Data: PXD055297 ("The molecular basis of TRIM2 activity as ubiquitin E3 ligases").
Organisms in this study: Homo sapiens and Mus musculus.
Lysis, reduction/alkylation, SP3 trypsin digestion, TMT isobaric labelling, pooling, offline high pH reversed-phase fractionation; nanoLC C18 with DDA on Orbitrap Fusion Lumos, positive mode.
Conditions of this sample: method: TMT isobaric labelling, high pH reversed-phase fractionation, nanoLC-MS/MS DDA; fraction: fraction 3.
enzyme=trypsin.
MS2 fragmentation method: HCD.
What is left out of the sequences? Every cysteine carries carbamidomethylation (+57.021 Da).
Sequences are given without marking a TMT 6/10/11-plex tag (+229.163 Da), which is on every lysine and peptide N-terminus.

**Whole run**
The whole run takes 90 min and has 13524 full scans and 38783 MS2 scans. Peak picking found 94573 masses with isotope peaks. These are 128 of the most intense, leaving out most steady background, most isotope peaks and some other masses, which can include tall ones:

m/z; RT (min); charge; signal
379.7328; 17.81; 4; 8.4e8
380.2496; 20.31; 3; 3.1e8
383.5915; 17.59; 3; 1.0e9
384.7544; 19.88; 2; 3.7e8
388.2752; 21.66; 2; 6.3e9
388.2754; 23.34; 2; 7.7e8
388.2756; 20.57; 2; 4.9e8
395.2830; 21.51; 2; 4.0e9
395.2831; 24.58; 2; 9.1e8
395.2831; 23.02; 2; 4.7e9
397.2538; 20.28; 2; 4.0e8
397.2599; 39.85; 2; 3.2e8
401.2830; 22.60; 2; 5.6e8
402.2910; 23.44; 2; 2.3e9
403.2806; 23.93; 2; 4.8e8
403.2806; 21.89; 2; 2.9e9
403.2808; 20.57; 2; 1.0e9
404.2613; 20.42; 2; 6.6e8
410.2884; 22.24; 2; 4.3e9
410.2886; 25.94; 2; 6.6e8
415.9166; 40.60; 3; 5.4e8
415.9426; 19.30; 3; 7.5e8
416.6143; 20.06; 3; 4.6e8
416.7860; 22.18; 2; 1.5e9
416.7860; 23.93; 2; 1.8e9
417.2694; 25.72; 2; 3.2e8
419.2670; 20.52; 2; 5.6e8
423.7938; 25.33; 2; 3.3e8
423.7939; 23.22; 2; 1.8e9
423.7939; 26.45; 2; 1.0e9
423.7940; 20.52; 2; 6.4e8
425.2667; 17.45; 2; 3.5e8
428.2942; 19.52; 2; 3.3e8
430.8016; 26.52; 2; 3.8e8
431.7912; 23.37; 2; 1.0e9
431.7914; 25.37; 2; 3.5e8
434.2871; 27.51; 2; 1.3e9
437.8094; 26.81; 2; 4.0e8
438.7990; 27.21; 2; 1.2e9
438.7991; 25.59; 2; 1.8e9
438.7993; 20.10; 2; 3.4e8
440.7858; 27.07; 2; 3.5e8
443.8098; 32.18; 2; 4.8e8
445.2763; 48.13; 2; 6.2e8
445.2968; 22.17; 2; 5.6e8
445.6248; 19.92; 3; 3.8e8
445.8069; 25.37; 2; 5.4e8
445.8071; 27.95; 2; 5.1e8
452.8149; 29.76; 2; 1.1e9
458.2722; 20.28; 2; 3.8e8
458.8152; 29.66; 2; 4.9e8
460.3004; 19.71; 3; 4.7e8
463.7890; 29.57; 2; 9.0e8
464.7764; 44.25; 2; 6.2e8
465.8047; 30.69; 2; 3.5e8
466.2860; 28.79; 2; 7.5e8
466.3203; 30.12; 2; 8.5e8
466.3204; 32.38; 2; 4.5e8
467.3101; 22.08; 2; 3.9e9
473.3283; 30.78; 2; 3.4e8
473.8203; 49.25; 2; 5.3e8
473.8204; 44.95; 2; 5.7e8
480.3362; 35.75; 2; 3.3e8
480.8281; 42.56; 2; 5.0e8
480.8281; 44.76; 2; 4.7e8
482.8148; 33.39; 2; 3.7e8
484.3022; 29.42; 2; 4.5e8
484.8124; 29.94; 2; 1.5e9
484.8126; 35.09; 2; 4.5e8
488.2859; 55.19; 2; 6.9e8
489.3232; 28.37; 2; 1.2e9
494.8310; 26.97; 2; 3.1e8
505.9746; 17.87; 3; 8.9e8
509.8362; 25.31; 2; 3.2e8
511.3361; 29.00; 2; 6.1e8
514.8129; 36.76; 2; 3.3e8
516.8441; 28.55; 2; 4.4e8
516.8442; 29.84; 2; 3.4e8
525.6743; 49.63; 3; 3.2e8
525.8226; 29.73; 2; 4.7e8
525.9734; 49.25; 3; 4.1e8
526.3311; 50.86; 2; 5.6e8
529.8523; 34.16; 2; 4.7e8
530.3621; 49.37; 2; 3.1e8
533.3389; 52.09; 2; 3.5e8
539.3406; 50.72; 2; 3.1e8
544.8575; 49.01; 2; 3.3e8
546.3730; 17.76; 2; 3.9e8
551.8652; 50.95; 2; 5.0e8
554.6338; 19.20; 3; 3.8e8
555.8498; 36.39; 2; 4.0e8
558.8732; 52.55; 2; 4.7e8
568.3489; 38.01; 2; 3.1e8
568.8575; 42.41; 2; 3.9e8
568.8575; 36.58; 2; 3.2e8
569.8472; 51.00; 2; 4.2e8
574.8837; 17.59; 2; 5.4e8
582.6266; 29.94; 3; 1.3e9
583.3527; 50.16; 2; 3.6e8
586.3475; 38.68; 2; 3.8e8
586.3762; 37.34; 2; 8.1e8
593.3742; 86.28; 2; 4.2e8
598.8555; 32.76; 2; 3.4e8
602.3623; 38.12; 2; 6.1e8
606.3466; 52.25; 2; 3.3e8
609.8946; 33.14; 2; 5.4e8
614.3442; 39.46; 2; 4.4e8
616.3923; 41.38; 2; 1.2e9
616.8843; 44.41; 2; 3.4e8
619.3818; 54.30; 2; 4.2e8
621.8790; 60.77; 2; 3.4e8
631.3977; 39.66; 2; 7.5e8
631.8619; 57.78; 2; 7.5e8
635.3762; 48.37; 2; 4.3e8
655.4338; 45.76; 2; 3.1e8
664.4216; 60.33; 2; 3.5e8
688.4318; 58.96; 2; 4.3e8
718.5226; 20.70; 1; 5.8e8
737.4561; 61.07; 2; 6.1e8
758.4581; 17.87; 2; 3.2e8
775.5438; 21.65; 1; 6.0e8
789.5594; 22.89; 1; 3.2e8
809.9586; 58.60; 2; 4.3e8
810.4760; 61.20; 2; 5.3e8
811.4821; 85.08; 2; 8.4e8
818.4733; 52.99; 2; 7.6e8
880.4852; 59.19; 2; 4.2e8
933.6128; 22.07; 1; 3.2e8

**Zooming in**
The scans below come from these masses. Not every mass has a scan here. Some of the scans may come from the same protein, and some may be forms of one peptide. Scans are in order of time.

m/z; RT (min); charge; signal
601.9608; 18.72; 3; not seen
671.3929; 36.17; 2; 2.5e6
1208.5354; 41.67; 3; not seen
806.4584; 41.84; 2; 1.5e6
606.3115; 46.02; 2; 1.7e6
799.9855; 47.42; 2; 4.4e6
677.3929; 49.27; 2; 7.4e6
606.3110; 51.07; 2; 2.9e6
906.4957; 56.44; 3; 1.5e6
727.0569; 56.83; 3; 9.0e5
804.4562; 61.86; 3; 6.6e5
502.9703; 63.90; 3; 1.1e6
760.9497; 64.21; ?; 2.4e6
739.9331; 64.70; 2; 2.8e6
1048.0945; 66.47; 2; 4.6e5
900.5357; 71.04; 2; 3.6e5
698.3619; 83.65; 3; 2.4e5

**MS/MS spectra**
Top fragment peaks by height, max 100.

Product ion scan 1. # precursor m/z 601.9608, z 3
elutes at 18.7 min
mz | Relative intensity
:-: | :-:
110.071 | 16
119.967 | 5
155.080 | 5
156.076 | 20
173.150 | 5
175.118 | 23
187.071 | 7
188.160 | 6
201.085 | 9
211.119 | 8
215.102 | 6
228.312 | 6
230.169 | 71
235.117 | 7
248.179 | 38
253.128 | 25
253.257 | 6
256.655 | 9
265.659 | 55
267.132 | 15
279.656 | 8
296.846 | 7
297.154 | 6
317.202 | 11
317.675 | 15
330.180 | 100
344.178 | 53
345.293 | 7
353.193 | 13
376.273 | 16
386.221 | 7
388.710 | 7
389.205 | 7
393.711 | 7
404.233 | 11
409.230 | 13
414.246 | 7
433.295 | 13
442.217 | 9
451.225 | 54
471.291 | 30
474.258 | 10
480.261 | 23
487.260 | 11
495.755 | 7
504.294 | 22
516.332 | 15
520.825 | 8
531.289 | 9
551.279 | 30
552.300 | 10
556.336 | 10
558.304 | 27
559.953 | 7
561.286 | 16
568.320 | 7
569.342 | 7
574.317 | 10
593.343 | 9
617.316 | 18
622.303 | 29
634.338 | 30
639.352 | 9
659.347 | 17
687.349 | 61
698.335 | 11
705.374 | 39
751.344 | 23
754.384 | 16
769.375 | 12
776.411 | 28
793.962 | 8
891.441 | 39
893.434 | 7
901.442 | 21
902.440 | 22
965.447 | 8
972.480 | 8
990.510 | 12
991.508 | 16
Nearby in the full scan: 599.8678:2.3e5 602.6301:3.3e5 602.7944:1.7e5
Best hit: none found

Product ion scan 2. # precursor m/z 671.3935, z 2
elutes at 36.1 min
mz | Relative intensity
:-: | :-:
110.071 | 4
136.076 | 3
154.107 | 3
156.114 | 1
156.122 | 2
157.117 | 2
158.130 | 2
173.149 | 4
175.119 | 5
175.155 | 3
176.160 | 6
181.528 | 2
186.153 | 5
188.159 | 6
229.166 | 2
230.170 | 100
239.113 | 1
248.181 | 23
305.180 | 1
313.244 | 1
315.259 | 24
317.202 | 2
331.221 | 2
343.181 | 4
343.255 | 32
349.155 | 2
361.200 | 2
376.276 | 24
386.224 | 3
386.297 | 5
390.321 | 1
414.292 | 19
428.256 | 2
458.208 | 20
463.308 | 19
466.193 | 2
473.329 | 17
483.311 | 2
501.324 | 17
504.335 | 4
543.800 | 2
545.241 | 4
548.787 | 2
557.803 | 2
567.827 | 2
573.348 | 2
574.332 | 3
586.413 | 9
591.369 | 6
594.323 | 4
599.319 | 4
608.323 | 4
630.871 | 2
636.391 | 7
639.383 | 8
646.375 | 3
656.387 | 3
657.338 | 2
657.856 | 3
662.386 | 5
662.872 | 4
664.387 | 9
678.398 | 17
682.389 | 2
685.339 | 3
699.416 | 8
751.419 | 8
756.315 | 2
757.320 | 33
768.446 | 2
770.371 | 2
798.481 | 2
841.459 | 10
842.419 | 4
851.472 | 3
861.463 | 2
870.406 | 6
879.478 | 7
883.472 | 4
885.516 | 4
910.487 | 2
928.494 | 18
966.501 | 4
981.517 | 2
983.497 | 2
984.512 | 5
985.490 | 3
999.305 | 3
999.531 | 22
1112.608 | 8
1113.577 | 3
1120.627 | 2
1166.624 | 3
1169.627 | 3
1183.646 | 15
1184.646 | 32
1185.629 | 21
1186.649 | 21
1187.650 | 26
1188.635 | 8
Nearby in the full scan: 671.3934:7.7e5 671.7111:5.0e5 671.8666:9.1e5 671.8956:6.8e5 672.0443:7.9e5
Best hit: LASYSQSK [secure, 99%]
Source protein: Mitochondrial 2-oxoglutarate/malate carrier protein (Slc25a11, Q9CR62)
What each peak is: 136.076 (Y immonium), 230.170 (whole tag), 315.259 (a1), 343.255 (b1), 376.276 (y1), 386.297 (a2), 414.292 (b2), 463.308 (y2), 466.193 (int SYSQ), 473.329 (a3), 483.311 (b3-H2O), 501.324 (b3), 591.369 (y3), 636.391 (a4), 646.375 (b4-H2O), 662.386 (precursor-H2O++), 664.387 (b4), 678.398 (y4), 751.419 (b5), 841.459 (y5), 861.463 (b6-H2O), 879.478 (b6), 910.487 (y6-H2O), 928.494 (y6), 966.501 (b7), 981.517 (y7-H2O), 999.531 (y7)

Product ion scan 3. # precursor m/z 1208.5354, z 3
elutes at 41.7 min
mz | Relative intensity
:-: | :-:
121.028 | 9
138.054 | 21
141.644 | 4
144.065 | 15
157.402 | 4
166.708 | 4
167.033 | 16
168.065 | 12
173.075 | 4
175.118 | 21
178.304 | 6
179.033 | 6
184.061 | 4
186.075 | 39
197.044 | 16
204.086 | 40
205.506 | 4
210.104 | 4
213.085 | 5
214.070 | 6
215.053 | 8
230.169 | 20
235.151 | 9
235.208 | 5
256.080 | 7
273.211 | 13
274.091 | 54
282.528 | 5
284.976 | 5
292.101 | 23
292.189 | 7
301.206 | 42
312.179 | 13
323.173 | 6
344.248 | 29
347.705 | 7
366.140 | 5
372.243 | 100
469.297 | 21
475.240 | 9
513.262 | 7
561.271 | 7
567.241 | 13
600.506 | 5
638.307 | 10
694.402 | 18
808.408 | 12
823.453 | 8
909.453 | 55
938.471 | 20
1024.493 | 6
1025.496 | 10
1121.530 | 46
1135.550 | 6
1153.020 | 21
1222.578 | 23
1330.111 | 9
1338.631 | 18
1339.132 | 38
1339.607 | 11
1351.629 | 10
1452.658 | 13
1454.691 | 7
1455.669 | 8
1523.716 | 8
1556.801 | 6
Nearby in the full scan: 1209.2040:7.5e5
Best hit: AAPPQEDSQATETPDTGLYYHR + O-linked sugar of composition HexNAc1Hex1NeuAc2 (+947.323 Da) (site open) [probable, 90%]
Source protein: Nucleobindin-1 (Nucb1, Q02819)
What each peak is: 138.054 (ox HexNAc fragment), 144.065 (ox HexNAc fragment), 168.065 (ox HexNAc-2H2O), 175.118 (y1), 186.075 (ox HexNAc-H2O), 204.086 (ox HexNAc), 213.085 (int PD), 230.169 (whole tag), 273.211 (a1), 274.091 (ox NeuAc-H2O), 292.101 (ox NeuAc), 301.206 (b1), 312.179 (y2), 344.248 (a2), 366.140 (ox HexHexNAc), 372.243 (b2), 469.297 (b3), 475.240 (y3), 561.271 (y9++), 567.241 (int PPQED), 638.307 (y4), 694.402 (b5), 808.408 (y6), 823.453 (b6), 909.453 (y7), 938.471 (b7), 1024.493 (y8), 1025.496 (b8), 1121.530 (y9), 1135.550 (b9-H2O), 1153.020 (y20++), 1222.578 (y10), 1338.631 (Y0++), 1339.132 (Y0++ isotope), 1351.629 (y11), 1452.658 (y12), 1454.691 (b12), 1523.716 (y13)

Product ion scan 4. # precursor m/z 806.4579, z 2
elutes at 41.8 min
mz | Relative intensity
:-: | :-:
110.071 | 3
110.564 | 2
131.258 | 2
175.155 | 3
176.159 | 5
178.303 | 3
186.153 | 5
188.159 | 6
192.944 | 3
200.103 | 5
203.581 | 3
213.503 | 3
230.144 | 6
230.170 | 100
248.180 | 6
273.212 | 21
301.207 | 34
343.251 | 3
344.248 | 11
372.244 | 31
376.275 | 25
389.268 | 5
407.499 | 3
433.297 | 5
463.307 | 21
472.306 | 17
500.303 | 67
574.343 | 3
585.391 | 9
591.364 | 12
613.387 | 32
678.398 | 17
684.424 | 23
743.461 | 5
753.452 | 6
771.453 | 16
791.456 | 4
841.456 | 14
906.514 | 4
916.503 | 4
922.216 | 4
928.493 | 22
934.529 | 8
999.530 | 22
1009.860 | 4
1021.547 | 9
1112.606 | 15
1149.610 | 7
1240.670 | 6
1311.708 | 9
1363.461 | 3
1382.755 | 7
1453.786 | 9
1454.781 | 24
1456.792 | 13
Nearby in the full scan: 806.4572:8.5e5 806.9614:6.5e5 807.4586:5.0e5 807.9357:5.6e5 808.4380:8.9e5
Relative to scan 2, the neutral mass is about 270.13 Da heavier. The peaks in common include that scan's y1, y2, y3, y4, y5, y6 and y7. Shifted by that mass: that scan's b1 to 613.387 (b4 here), b2 to 684.424 (b5 here), b3 to 771.453 (b6 here), b5 to 1021.547 (b8 here), b6 to 1149.610 (b9 here).
Best hit: AAQLASYSQSK [secure, 99%]
Source protein: Mitochondrial 2-oxoglutarate/malate carrier protein (Slc25a11, Q9CR62)
What each peak is: 200.103 (int AQ), 230.170 (whole tag), 273.212 (a1), 301.207 (b1), 344.248 (a2), 372.244 (b2), 376.275 (y1), 463.307 (y2), 472.306 (a3), 500.303 (b3), 574.343 (y3-NH3), 585.391 (a4), 591.364 (y3), 613.387 (b4), 678.398 (y4), 684.424 (b5), 743.461 (a6), 771.453 (b6), 841.456 (y5), 916.503 (b7-H2O), 928.493 (y6), 999.530 (y7), 1021.547 (b8), 1112.606 (y8), 1149.610 (b9), 1240.670 (y9), 1311.708 (y10)

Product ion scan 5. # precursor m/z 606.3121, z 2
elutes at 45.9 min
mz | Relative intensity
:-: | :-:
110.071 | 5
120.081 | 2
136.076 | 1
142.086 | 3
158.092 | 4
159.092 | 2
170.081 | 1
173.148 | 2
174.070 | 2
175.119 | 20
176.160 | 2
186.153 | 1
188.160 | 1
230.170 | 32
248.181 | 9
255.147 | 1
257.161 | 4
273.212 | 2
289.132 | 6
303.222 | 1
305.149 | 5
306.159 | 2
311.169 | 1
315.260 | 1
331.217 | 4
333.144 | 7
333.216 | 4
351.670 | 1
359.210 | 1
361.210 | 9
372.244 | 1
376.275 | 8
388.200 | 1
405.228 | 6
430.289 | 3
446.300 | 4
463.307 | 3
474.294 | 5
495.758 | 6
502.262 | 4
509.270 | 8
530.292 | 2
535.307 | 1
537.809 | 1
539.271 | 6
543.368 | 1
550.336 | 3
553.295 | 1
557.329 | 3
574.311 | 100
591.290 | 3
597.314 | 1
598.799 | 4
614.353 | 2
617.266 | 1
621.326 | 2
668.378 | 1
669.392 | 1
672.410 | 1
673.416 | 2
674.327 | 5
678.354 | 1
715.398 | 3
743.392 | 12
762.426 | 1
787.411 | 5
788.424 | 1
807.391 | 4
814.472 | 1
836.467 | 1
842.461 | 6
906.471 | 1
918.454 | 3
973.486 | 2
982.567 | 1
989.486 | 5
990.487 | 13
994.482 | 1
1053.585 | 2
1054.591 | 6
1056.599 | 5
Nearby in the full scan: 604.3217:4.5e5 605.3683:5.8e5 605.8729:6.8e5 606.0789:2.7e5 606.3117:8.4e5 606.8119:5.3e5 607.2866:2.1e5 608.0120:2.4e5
Best hit: MLM[Oxidation]GEVMR [secure, 99%]
Source protein: V-type proton ATPase subunit D (Atp6v1d, P57746)
What each peak is: 158.092 (y1-NH3), 175.119 (y1), 230.170 (whole tag), 289.132 (y2-NH3), 306.159 (y2), 333.216 (a1), 361.210 (b1), 388.200 (y3-NH3), 405.228 (y3), 446.300 (a2), 474.294 (b2), 557.329 (b3-CH4SO), 574.311 (precursor-CH4SO++), 591.290 (y5), 614.353 (b4-CH4SO), 621.326 (b3), 674.327 (y6-CH4SO), 678.354 (b4), 743.392 (b5-CH4SO), 787.411 (y7-CH4SO), 807.391 (b5), 842.461 (b6-CH4SO)

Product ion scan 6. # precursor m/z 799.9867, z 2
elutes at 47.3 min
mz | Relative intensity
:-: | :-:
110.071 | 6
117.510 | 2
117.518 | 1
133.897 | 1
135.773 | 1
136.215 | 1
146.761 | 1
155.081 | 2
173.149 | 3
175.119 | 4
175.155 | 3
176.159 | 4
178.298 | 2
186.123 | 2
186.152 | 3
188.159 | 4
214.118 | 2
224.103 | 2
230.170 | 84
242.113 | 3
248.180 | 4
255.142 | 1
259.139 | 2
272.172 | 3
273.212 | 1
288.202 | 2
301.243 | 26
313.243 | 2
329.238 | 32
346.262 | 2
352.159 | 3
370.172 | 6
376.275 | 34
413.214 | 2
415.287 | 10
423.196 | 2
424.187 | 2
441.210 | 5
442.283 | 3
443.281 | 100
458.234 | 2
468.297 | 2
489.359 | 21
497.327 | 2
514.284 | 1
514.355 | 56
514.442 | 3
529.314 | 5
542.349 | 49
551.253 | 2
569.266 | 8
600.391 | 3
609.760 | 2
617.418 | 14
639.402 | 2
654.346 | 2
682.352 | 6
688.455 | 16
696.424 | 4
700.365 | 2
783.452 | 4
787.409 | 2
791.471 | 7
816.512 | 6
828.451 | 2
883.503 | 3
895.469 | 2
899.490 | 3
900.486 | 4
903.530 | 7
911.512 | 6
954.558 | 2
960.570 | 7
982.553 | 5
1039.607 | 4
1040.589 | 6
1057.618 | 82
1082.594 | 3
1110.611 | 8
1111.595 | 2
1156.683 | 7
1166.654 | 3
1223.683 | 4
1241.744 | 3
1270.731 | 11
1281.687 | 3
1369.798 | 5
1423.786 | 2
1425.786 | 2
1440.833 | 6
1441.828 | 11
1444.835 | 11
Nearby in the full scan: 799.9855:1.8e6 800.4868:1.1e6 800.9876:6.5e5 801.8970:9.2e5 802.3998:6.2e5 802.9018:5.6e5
Best hit: VNVPGSQAQLK [secure, 99%]
Source protein: Nucleobindin-1 (Nucb1, Q02819)
What each peak is: 155.081 (int PG), 186.123 (int NV-CO), 214.118 (int NV), 224.103 (int PGS-H2O), 230.170 (whole tag), 242.113 (int PGS), 301.243 (a1), 329.238 (b1), 370.172 (int PGSQ), 376.275 (y1), 415.287 (a2), 441.210 (int PGSQA), 443.281 (b2), 489.359 (y2), 514.355 (a3), 529.314 (y8++), 542.349 (b3), 569.266 (int PGSQAQ), 600.391 (y3-NH3), 617.418 (y3), 639.402 (b4), 688.455 (y4), 696.424 (b5), 783.452 (b6), 791.471 (precursor-NH3++), 816.512 (y5), 911.512 (b7), 954.558 (a8), 960.570 (y7), 982.553 (b8), 1039.607 (y8-H2O), 1040.589 (y8-NH3), 1057.618 (y8), 1110.611 (b9), 1156.683 (y9), 1223.683 (b10), 1270.731 (y10)

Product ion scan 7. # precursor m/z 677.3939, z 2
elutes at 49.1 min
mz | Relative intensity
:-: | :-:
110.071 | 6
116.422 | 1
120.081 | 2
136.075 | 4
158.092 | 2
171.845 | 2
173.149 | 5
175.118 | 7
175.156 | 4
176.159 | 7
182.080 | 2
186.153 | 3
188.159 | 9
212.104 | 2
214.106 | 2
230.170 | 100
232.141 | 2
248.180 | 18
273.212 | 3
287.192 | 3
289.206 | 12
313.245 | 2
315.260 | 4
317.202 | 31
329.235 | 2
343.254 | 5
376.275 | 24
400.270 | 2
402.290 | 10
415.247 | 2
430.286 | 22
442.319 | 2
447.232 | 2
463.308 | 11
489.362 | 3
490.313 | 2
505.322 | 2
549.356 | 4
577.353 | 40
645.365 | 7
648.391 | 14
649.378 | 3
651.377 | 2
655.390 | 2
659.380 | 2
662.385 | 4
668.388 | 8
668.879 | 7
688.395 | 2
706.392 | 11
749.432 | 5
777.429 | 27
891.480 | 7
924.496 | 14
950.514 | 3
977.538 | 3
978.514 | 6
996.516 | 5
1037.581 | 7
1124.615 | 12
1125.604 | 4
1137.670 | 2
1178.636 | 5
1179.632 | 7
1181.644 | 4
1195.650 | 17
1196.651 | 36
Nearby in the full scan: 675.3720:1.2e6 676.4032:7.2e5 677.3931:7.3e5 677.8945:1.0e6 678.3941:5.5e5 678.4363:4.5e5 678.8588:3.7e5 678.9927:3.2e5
Best hit: SLFAENSK [secure, 99%]
Source protein: Putative ATP-dependent RNA helicase DHX57 (Dhx57, Q6P5D3)
What each peak is: 120.081 (F immonium), 230.170 (whole tag), 289.206 (a1), 317.202 (b1), 376.275 (y1), 402.290 (a2), 430.286 (b2), 463.308 (y2), 549.356 (a3), 577.353 (b3), 648.391 (b4), 668.388 (precursor-H2O++), 668.879 (precursor-NH3++), 706.392 (y4), 777.429 (b5), 891.480 (b6), 924.496 (y6), 950.514 (a7), 978.514 (b7), 1037.581 (y7)

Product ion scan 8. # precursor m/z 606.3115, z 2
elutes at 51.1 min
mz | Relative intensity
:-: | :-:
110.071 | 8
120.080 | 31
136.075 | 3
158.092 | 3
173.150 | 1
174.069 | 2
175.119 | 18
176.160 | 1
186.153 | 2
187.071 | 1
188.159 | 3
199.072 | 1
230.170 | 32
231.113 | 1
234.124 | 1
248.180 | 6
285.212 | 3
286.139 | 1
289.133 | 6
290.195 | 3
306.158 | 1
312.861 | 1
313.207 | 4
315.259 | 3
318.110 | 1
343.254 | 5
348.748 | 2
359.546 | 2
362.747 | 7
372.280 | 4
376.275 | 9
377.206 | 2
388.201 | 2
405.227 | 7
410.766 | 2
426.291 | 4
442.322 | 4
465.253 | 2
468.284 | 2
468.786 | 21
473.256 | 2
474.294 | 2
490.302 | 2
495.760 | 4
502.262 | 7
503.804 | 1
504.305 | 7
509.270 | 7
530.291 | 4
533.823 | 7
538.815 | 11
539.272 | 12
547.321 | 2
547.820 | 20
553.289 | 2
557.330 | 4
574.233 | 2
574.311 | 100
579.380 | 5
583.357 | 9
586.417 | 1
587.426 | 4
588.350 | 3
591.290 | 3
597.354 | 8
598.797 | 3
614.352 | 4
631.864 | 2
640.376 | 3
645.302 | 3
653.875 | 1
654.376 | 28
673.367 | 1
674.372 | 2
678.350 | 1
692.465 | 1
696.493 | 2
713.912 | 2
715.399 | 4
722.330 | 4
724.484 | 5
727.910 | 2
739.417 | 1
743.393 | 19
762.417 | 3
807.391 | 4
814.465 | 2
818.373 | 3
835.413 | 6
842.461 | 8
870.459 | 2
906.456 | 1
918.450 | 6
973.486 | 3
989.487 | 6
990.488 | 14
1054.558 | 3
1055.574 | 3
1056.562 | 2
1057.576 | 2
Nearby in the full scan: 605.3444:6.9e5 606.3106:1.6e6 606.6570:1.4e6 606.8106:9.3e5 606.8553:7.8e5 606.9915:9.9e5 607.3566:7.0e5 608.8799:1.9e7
Same precursor as scan 5, but 5 min later. A modification may sit on another residue here, which would move the fragments between the two sites. Shared peaks include scan 5's b4, b5, y1, y2, y3 and y5.
Best hit: M[Oxidation]LMGEVMR [probable, 90%]
Source protein: V-type proton ATPase subunit D (Atp6v1d, P57746)
What each peak is: 158.092 (y1-NH3), 175.119 (y1), 230.170 (whole tag), 289.133 (y2-NH3), 306.158 (y2), 377.206 (b1), 388.201 (y3-NH3), 405.227 (y3), 426.291 (b2-CH4SO), 557.330 (b3-CH4SO), 574.311 (precursor-CH4SO++), 591.290 (y5), 614.352 (b4-CH4SO), 678.350 (b4), 722.330 (y6), 743.393 (b5-CH4SO), 807.391 (b5), 835.413 (y7), 842.461 (b6-CH4SO), 906.456 (b6)

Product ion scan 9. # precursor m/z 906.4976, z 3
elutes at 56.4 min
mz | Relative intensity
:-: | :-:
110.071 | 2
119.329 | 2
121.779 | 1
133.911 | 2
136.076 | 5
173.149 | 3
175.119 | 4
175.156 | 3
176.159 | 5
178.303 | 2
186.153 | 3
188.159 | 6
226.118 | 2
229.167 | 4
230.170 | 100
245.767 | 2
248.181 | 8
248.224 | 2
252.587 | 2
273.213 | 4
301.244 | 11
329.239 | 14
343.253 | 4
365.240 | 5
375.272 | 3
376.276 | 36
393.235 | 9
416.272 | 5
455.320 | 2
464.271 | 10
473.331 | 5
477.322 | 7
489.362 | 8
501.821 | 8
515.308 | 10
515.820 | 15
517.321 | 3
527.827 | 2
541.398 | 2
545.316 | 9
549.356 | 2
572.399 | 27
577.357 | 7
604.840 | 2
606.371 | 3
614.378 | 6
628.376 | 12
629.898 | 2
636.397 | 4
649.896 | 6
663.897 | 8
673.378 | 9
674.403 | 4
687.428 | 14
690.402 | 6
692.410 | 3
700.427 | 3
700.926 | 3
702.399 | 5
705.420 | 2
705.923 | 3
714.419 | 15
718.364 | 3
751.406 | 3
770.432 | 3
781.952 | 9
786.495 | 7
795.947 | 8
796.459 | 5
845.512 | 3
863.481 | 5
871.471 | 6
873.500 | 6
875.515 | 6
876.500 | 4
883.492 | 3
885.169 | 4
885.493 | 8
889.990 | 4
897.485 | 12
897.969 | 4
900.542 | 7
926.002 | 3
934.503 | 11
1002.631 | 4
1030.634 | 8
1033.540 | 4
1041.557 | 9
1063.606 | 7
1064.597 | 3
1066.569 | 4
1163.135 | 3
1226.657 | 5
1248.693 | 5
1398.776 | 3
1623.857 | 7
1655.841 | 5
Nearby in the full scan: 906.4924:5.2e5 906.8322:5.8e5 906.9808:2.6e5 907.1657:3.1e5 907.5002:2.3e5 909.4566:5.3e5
Best hit: VSEQKPQATYYNVDM[Oxidation]LK [secure, 99%]
Source protein: SH3-containing GRB2-like protein 3-interacting protein 1 (Sgip1, Q8VD37)
What each peak is: 136.076 (Y immonium), 230.170 (whole tag), 301.244 (a1), 329.239 (b1), 376.276 (y1), 416.272 (b2), 489.362 (y2), 515.820 (b5++), 517.321 (a3), 545.316 (b3), 572.399 (y3-CH4SO), 628.376 (b7++), 636.397 (y3), 663.897 (b8++), 673.378 (b4), 687.428 (y4-CH4SO), 702.399 (int SEQK), 705.420 (b9-H2O++), 705.923 (b9-H2O++ isotope), 714.419 (b9++), 786.495 (y5-CH4SO), 795.947 (b10++), 885.169 (precursor-CH4SO+++), 900.542 (y6-CH4SO), 926.002 (b12-NH3++), 934.503 (b12++), 1002.631 (a5), 1030.634 (b5), 1041.557 (b14++), 1063.606 (y7-CH4SO), 1623.857 (y12-CH4SO)

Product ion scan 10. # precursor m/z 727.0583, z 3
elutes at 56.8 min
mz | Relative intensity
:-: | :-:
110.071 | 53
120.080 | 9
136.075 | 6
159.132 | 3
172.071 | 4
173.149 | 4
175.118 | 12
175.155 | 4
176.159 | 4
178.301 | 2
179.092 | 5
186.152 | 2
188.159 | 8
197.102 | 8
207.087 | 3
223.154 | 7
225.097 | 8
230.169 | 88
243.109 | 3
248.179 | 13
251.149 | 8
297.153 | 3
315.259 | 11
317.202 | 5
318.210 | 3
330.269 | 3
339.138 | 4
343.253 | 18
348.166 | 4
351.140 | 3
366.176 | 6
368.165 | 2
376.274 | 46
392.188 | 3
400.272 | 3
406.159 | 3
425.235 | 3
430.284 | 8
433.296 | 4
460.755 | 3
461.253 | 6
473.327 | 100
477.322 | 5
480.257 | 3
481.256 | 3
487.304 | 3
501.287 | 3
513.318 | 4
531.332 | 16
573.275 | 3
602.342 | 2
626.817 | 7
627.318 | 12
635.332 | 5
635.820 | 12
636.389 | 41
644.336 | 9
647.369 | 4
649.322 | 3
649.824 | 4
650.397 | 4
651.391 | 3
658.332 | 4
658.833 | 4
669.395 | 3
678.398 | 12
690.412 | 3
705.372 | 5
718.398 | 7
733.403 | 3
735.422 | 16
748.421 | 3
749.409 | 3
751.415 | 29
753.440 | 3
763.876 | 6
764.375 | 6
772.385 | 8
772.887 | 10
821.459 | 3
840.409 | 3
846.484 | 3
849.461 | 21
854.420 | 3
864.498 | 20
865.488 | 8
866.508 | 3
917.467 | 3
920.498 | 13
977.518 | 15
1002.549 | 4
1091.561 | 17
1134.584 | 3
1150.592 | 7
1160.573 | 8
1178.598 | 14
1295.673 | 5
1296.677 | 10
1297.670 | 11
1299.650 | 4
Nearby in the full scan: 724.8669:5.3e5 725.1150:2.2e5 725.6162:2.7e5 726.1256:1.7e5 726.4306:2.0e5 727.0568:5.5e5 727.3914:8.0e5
Best hit: LSTFGNAGNSHLDYPK [secure, 99%]
Source protein: Cell cycle checkpoint protein RAD1 (Rad1, Q9QWZ1)
What each peak is: 110.071 (H immonium), 120.080 (F immonium), 136.075 (Y immonium), 172.071 (int GN), 197.102 (int SH-CO), 207.087 (int SH-H2O), 223.154 (int HL-CO), 225.097 (int SH), 230.169 (whole tag), 243.109 (int GNA), 251.149 (int HL), 315.259 (a1), 339.138 (int NSH), 343.253 (b1), 366.176 (int HLD), 376.274 (y1), 430.284 (b2), 473.327 (y2), 501.287 (y6++), 513.318 (b3-H2O), 531.332 (b3), 636.389 (y3), 649.322 (b11-H2O++), 649.824 (b11-NH3++), 658.332 (b11++), 658.833 (b11++ isotope), 678.398 (b4), 733.403 (y4-H2O), 735.422 (b5), 751.415 (y4), 763.876 (b13-NH3++), 764.375 (b13-NH3++ isotope), 772.385 (b13++), 772.887 (b13++ isotope), 846.484 (y5-H2O), 849.461 (b6), 864.498 (y5), 920.498 (b7), 977.518 (b8), 1091.561 (b9), 1160.573 (b10-H2O), 1178.598 (b10)

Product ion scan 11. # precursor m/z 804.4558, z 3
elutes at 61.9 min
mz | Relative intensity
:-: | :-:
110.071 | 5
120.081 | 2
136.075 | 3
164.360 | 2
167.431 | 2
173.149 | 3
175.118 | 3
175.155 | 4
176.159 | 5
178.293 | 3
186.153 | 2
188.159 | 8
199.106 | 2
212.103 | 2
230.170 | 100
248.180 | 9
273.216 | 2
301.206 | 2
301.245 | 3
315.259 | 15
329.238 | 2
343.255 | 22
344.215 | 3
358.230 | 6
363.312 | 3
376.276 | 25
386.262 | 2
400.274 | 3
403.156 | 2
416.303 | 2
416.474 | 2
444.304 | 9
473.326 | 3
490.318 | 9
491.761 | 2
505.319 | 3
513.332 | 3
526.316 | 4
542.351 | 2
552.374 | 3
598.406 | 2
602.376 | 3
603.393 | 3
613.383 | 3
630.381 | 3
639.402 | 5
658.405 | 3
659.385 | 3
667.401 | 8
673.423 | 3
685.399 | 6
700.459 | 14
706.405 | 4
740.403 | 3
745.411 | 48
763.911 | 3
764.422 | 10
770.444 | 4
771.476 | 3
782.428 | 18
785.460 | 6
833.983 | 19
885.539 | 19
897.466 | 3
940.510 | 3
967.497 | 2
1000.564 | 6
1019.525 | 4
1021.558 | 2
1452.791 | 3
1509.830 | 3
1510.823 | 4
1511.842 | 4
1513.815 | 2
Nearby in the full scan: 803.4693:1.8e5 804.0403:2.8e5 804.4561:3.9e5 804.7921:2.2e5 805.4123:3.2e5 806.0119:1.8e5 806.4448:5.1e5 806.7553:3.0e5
Best hit: ITWDPPKDN[Deamidated]GGAPINK [secure, 99%]
Source protein: Fibronectin type-III domain-containing protein 3A (Fndc3a, Q8BX90)
What each peak is: 230.170 (whole tag), 315.259 (a1), 343.255 (b1), 376.276 (y1), 416.303 (a2), 444.304 (b2), 490.318 (y2), 552.374 (int PPK), 630.381 (b3), 667.401 (int DPPK), 700.459 (y4), 706.405 (b8++), 745.411 (b4), 763.911 (b9++), 782.428 (int PPKDN[Deamidated]), 785.460 (y11++), 833.983 (y12++), 885.539 (y7), 1000.564 (y8)

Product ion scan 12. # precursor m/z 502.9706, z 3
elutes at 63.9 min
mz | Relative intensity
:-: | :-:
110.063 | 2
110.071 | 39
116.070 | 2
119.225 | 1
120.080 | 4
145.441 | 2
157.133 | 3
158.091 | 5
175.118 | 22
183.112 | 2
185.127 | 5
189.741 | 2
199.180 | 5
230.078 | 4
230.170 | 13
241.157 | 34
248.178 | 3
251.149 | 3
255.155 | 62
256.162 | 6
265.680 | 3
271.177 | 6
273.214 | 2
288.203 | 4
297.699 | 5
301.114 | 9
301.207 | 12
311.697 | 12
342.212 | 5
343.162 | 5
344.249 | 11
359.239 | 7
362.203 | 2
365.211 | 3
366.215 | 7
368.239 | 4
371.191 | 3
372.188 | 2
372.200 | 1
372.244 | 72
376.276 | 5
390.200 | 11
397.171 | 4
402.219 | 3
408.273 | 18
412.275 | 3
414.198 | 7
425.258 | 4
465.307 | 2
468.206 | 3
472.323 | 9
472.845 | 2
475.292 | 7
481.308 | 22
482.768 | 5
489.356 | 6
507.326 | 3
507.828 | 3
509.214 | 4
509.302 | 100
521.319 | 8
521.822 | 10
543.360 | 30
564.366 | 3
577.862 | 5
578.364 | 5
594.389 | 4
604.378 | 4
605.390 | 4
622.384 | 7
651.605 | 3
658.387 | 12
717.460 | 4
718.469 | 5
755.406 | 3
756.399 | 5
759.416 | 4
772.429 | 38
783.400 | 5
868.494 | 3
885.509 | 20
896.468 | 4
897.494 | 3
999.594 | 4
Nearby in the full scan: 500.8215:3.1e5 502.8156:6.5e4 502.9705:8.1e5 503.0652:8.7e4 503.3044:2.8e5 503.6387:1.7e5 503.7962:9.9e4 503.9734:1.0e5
Best hit: AAHLLNDALAIR [secure, 99%]
Source protein: Kinesin light chain 2 (Klc2, O88448)
What each peak is: 110.071 (H immonium), 157.133 (int AL-CO), 158.091 (y1-NH3), 175.118 (y1), 185.127 (int AL), 230.078 (int ND), 230.170 (whole tag), 251.149 (int HL), 255.155 (b3++), 271.177 (y2-NH3), 273.214 (a1), 288.203 (y2), 301.114 (int NDA), 301.207 (b1), 311.697 (b4++), 342.212 (y3-NH3), 343.162 (int LND), 344.249 (a2), 359.239 (y3), 368.239 (b5++), 371.191 (int DALA), 372.244 (b2), 414.198 (int LNDA), 425.258 (b6++), 472.323 (y4), 481.308 (a3), 482.768 (b7++), 509.302 (b3), 543.360 (y5), 594.389 (a4), 604.378 (b4-H2O), 622.384 (b4), 658.387 (y6), 717.460 (b5-H2O), 755.406 (y7-NH3), 772.429 (y7), 868.494 (y8-NH3), 885.509 (y8)

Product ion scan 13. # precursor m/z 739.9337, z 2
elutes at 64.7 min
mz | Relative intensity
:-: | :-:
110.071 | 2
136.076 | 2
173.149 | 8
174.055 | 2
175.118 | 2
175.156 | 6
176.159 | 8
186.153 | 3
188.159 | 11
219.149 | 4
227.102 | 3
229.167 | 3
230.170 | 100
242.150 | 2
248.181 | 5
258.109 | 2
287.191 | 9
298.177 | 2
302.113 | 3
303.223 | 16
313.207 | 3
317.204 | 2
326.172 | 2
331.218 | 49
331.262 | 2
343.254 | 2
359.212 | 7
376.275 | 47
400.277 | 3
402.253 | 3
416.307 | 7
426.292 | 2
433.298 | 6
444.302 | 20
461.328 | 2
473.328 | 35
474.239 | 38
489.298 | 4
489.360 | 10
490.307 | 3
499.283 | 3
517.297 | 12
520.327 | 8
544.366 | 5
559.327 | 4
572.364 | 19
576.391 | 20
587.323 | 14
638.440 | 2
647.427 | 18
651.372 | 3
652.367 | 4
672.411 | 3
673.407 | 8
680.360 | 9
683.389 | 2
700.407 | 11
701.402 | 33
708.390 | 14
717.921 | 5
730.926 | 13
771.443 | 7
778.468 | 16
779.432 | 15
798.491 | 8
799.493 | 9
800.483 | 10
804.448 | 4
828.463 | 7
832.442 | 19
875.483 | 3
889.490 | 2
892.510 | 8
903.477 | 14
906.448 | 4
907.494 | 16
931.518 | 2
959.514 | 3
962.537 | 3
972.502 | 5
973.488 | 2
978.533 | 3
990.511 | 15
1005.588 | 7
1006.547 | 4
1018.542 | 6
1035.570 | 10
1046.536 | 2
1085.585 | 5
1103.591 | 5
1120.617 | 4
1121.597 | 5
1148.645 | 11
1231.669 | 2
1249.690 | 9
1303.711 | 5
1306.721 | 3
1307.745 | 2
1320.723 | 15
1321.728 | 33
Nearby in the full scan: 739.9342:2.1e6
Best hit: TLQEMASLK [secure, 99%]
Source protein: Putative ATP-dependent RNA helicase DHX57 (Dhx57, Q6P5D3)
What each peak is: 230.170 (whole tag), 242.150 (int LQ), 258.109 (int QE), 303.223 (a1), 331.218 (b1), 376.275 (y1), 416.307 (a2), 426.292 (b2-H2O), 444.302 (b2), 489.360 (y2), 544.366 (a3), 572.364 (b3), 576.391 (y3), 647.427 (y4), 673.407 (a4), 683.389 (b4-H2O), 701.402 (b4), 730.926 (precursor-H2O++), 778.468 (y5), 804.448 (a5), 832.442 (b5), 875.483 (a6), 903.477 (b6), 972.502 (b7-H2O), 973.488 (b7-NH3), 990.511 (b7), 1018.542 (y7-NH3), 1035.570 (y7), 1085.585 (b8-H2O), 1103.591 (b8), 1148.645 (y8)

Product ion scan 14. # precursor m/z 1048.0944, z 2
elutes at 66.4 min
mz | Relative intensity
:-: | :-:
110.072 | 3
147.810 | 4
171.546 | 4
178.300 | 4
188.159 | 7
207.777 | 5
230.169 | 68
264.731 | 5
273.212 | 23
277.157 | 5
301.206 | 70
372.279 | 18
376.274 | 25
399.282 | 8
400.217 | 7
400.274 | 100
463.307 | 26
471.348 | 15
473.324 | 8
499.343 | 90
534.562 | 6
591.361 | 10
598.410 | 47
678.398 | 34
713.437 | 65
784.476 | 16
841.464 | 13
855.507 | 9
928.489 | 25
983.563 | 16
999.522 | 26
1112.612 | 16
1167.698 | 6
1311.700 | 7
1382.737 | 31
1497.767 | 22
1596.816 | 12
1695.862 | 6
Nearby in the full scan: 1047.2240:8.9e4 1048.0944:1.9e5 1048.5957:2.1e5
Compared with scan 4, the neutral mass is about 483.27 Da heavier. Shared peaks include that scan's y2, y3, y4, y5, y6, y7, y8 and y10. Shifted by that mass: that scan's b2 to 855.507 (b7 here), b3 to 983.563 (b8 here), b5 to 1167.698 (b10 here).
Best hit: AVVVN[Deamidated]AAQLASYSQSK [secure, 99%]
Source protein: Mitochondrial 2-oxoglutarate/malate carrier protein (Slc25a11, Q9CR62)
What each peak is: 230.169 (whole tag), 273.212 (a1), 301.206 (b1), 372.279 (a2), 376.274 (y1), 400.217 (int QLAS), 400.274 (b2), 463.307 (y2), 471.348 (a3), 499.343 (b3), 591.361 (y3), 598.410 (b4), 678.398 (y4), 713.437 (b5), 784.476 (b6), 841.464 (y5), 855.507 (b7), 928.489 (y6), 983.563 (b8), 999.522 (y7), 1112.612 (y8), 1167.698 (b10), 1311.700 (y10), 1382.737 (y11), 1497.767 (y12), 1596.816 (y13)

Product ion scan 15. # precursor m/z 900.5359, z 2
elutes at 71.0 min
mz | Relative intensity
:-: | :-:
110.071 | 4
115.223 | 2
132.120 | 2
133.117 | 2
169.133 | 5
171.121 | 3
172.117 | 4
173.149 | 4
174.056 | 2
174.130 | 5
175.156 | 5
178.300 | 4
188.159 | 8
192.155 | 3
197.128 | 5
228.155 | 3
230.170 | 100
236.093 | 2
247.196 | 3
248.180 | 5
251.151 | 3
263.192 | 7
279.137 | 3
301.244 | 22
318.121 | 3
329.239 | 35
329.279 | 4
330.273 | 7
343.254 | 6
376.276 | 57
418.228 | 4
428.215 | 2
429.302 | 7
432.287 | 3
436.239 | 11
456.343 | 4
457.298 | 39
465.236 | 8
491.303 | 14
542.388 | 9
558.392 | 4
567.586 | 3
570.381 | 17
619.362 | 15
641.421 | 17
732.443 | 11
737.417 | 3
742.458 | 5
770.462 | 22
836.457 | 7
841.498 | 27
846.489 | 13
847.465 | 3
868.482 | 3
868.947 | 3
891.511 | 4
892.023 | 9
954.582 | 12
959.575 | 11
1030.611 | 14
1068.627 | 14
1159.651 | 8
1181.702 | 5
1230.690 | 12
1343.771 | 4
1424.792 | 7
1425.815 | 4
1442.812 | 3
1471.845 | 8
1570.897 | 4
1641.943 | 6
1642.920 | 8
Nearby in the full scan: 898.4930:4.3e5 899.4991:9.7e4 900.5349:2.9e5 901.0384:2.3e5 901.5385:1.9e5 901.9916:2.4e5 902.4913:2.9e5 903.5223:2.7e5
Best hit: VQIAEAINLQDK [secure, 99%]
Source protein: GTPase-activating protein and VPS9 domain-containing protein 1 (Gapvd1, Q6PAR5)
What each peak is: 230.170 (whole tag), 301.244 (a1), 329.239 (b1), 376.276 (y1), 428.215 (int EAIN), 429.302 (a2), 457.298 (b2), 491.303 (y2), 542.388 (a3), 570.381 (b3), 619.362 (y3), 641.421 (b4), 732.443 (y4), 770.462 (b5), 841.498 (b6), 846.489 (y5), 892.023 (precursor-NH3++), 954.582 (b7), 959.575 (y6), 1030.611 (y7), 1068.627 (b8), 1159.651 (y8), 1181.702 (b9), 1230.690 (y9), 1343.771 (y10), 1424.792 (b11), 1471.845 (y11)

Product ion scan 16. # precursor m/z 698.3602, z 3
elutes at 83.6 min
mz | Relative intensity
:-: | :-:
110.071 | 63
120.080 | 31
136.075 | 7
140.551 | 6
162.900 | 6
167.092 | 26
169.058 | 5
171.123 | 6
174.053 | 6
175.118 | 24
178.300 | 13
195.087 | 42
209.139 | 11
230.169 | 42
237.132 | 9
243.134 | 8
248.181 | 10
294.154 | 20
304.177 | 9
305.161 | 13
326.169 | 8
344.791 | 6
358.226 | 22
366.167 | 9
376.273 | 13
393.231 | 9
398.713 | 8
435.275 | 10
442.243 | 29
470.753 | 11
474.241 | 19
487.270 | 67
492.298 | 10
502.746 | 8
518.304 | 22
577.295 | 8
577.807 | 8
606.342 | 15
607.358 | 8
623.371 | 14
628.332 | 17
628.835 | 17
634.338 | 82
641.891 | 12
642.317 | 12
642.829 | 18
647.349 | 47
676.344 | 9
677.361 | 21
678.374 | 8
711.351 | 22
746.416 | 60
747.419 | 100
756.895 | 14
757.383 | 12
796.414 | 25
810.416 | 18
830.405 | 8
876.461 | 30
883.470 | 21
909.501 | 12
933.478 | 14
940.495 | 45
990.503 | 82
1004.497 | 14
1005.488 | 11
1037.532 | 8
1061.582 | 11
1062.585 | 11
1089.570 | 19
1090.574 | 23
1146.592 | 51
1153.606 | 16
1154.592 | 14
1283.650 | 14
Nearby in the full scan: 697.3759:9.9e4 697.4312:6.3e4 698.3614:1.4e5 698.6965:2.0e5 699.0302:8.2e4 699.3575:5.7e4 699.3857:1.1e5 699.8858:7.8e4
Best hit: QEFLEGGVGHVEM[Oxidation]LFR [secure, 99%]
Source protein: WD repeat domain phosphoinositide-interacting protein 3 (Wdr45b, Q9CR39)
What each peak is: 110.071 (H immonium), 120.080 (F immonium), 167.092 (int GH-CO), 175.118 (y1), 195.087 (int GH), 209.139 (int HV-CO), 230.169 (whole tag), 237.132 (int HV), 243.134 (int LE), 294.154 (int VGH), 304.177 (y2-H2O), 305.161 (y2-NH3), 358.226 (b1), 435.275 (y3), 442.243 (y7-CH4SO++), 470.753 (y8-CH4SO++), 474.241 (y7++), 487.270 (b2), 502.746 (y8++), 518.304 (y4-CH4SO), 606.342 (a3), 634.338 (b3), 647.349 (y5-CH4SO), 711.351 (y5), 746.416 (y6-CH4SO), 747.419 (b4), 810.416 (y6), 876.461 (b5), 883.470 (y7-CH4SO), 933.478 (b6), 940.495 (y8-CH4SO), 990.503 (b7), 1004.497 (y8), 1061.582 (a8), 1062.585 (a8 isotope), 1089.570 (b8), 1090.574 (b8 isotope), 1146.592 (b9), 1153.606 (y11-CH4SO), 1283.650 (b10)

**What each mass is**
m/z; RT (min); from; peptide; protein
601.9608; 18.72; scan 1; unlabelled; -
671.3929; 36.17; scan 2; LASYSQSK; Slc25a11
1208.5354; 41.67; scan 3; AAPPQEDSQATETPDTGLYYHR, carrying O-linked sugar of composition HexNAc1Hex1NeuAc2 (+947.323 Da) at an undetermined site; Nucb1
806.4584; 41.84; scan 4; AAQLASYSQSK; Slc25a11
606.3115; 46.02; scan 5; MLM[Oxidation]GEVMR; Atp6v1d
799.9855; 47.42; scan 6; VNVPGSQAQLK; Nucb1
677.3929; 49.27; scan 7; SLFAENSK; Dhx57
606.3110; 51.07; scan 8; M[Oxidation]LMGEVMR; Atp6v1d
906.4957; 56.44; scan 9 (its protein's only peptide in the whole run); VSEQKPQATYYNVDM[Oxidation]LK; Sgip1 (rests on one peptide)
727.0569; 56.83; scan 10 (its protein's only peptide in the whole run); LSTFGNAGNSHLDYPK; Rad1 (rests on one peptide)
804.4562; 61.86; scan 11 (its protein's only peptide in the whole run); ITWDPPKDN[Deamidated]GGAPINK; Fndc3a (rests on one peptide)
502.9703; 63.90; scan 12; AAHLLNDALAIR; Klc2
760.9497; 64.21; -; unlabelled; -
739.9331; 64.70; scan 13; TLQEMASLK; Dhx57
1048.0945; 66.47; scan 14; AVVVN[Deamidated]AAQLASYSQSK; Slc25a11
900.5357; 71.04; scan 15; VQIAEAINLQDK; Gapvd1
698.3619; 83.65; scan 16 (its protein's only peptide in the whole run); QEFLEGGVGHVEM[Oxidation]LFR; Wdr45b (rests on one peptide)

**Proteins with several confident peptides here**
- Scans 2, 4 and 14: 3 peptides of Mitochondrial 2-oxoglutarate/malate carrier protein (Slc25a11, Q9CR62). These scans cover residues 191-206 of its 314 residues.
- Scans 3 and 6: 2 peptides of Nucleobindin-1 (Nucb1, Q02819). These scans cover residues 31-52 and 218-228 of its 459 residues.
- Scans 7 and 13: 2 peptides of Putative ATP-dependent RNA helicase DHX57 (Dhx57, Q6P5D3). These scans cover residues 514-521 and 1157-1165 of its 1388 residues.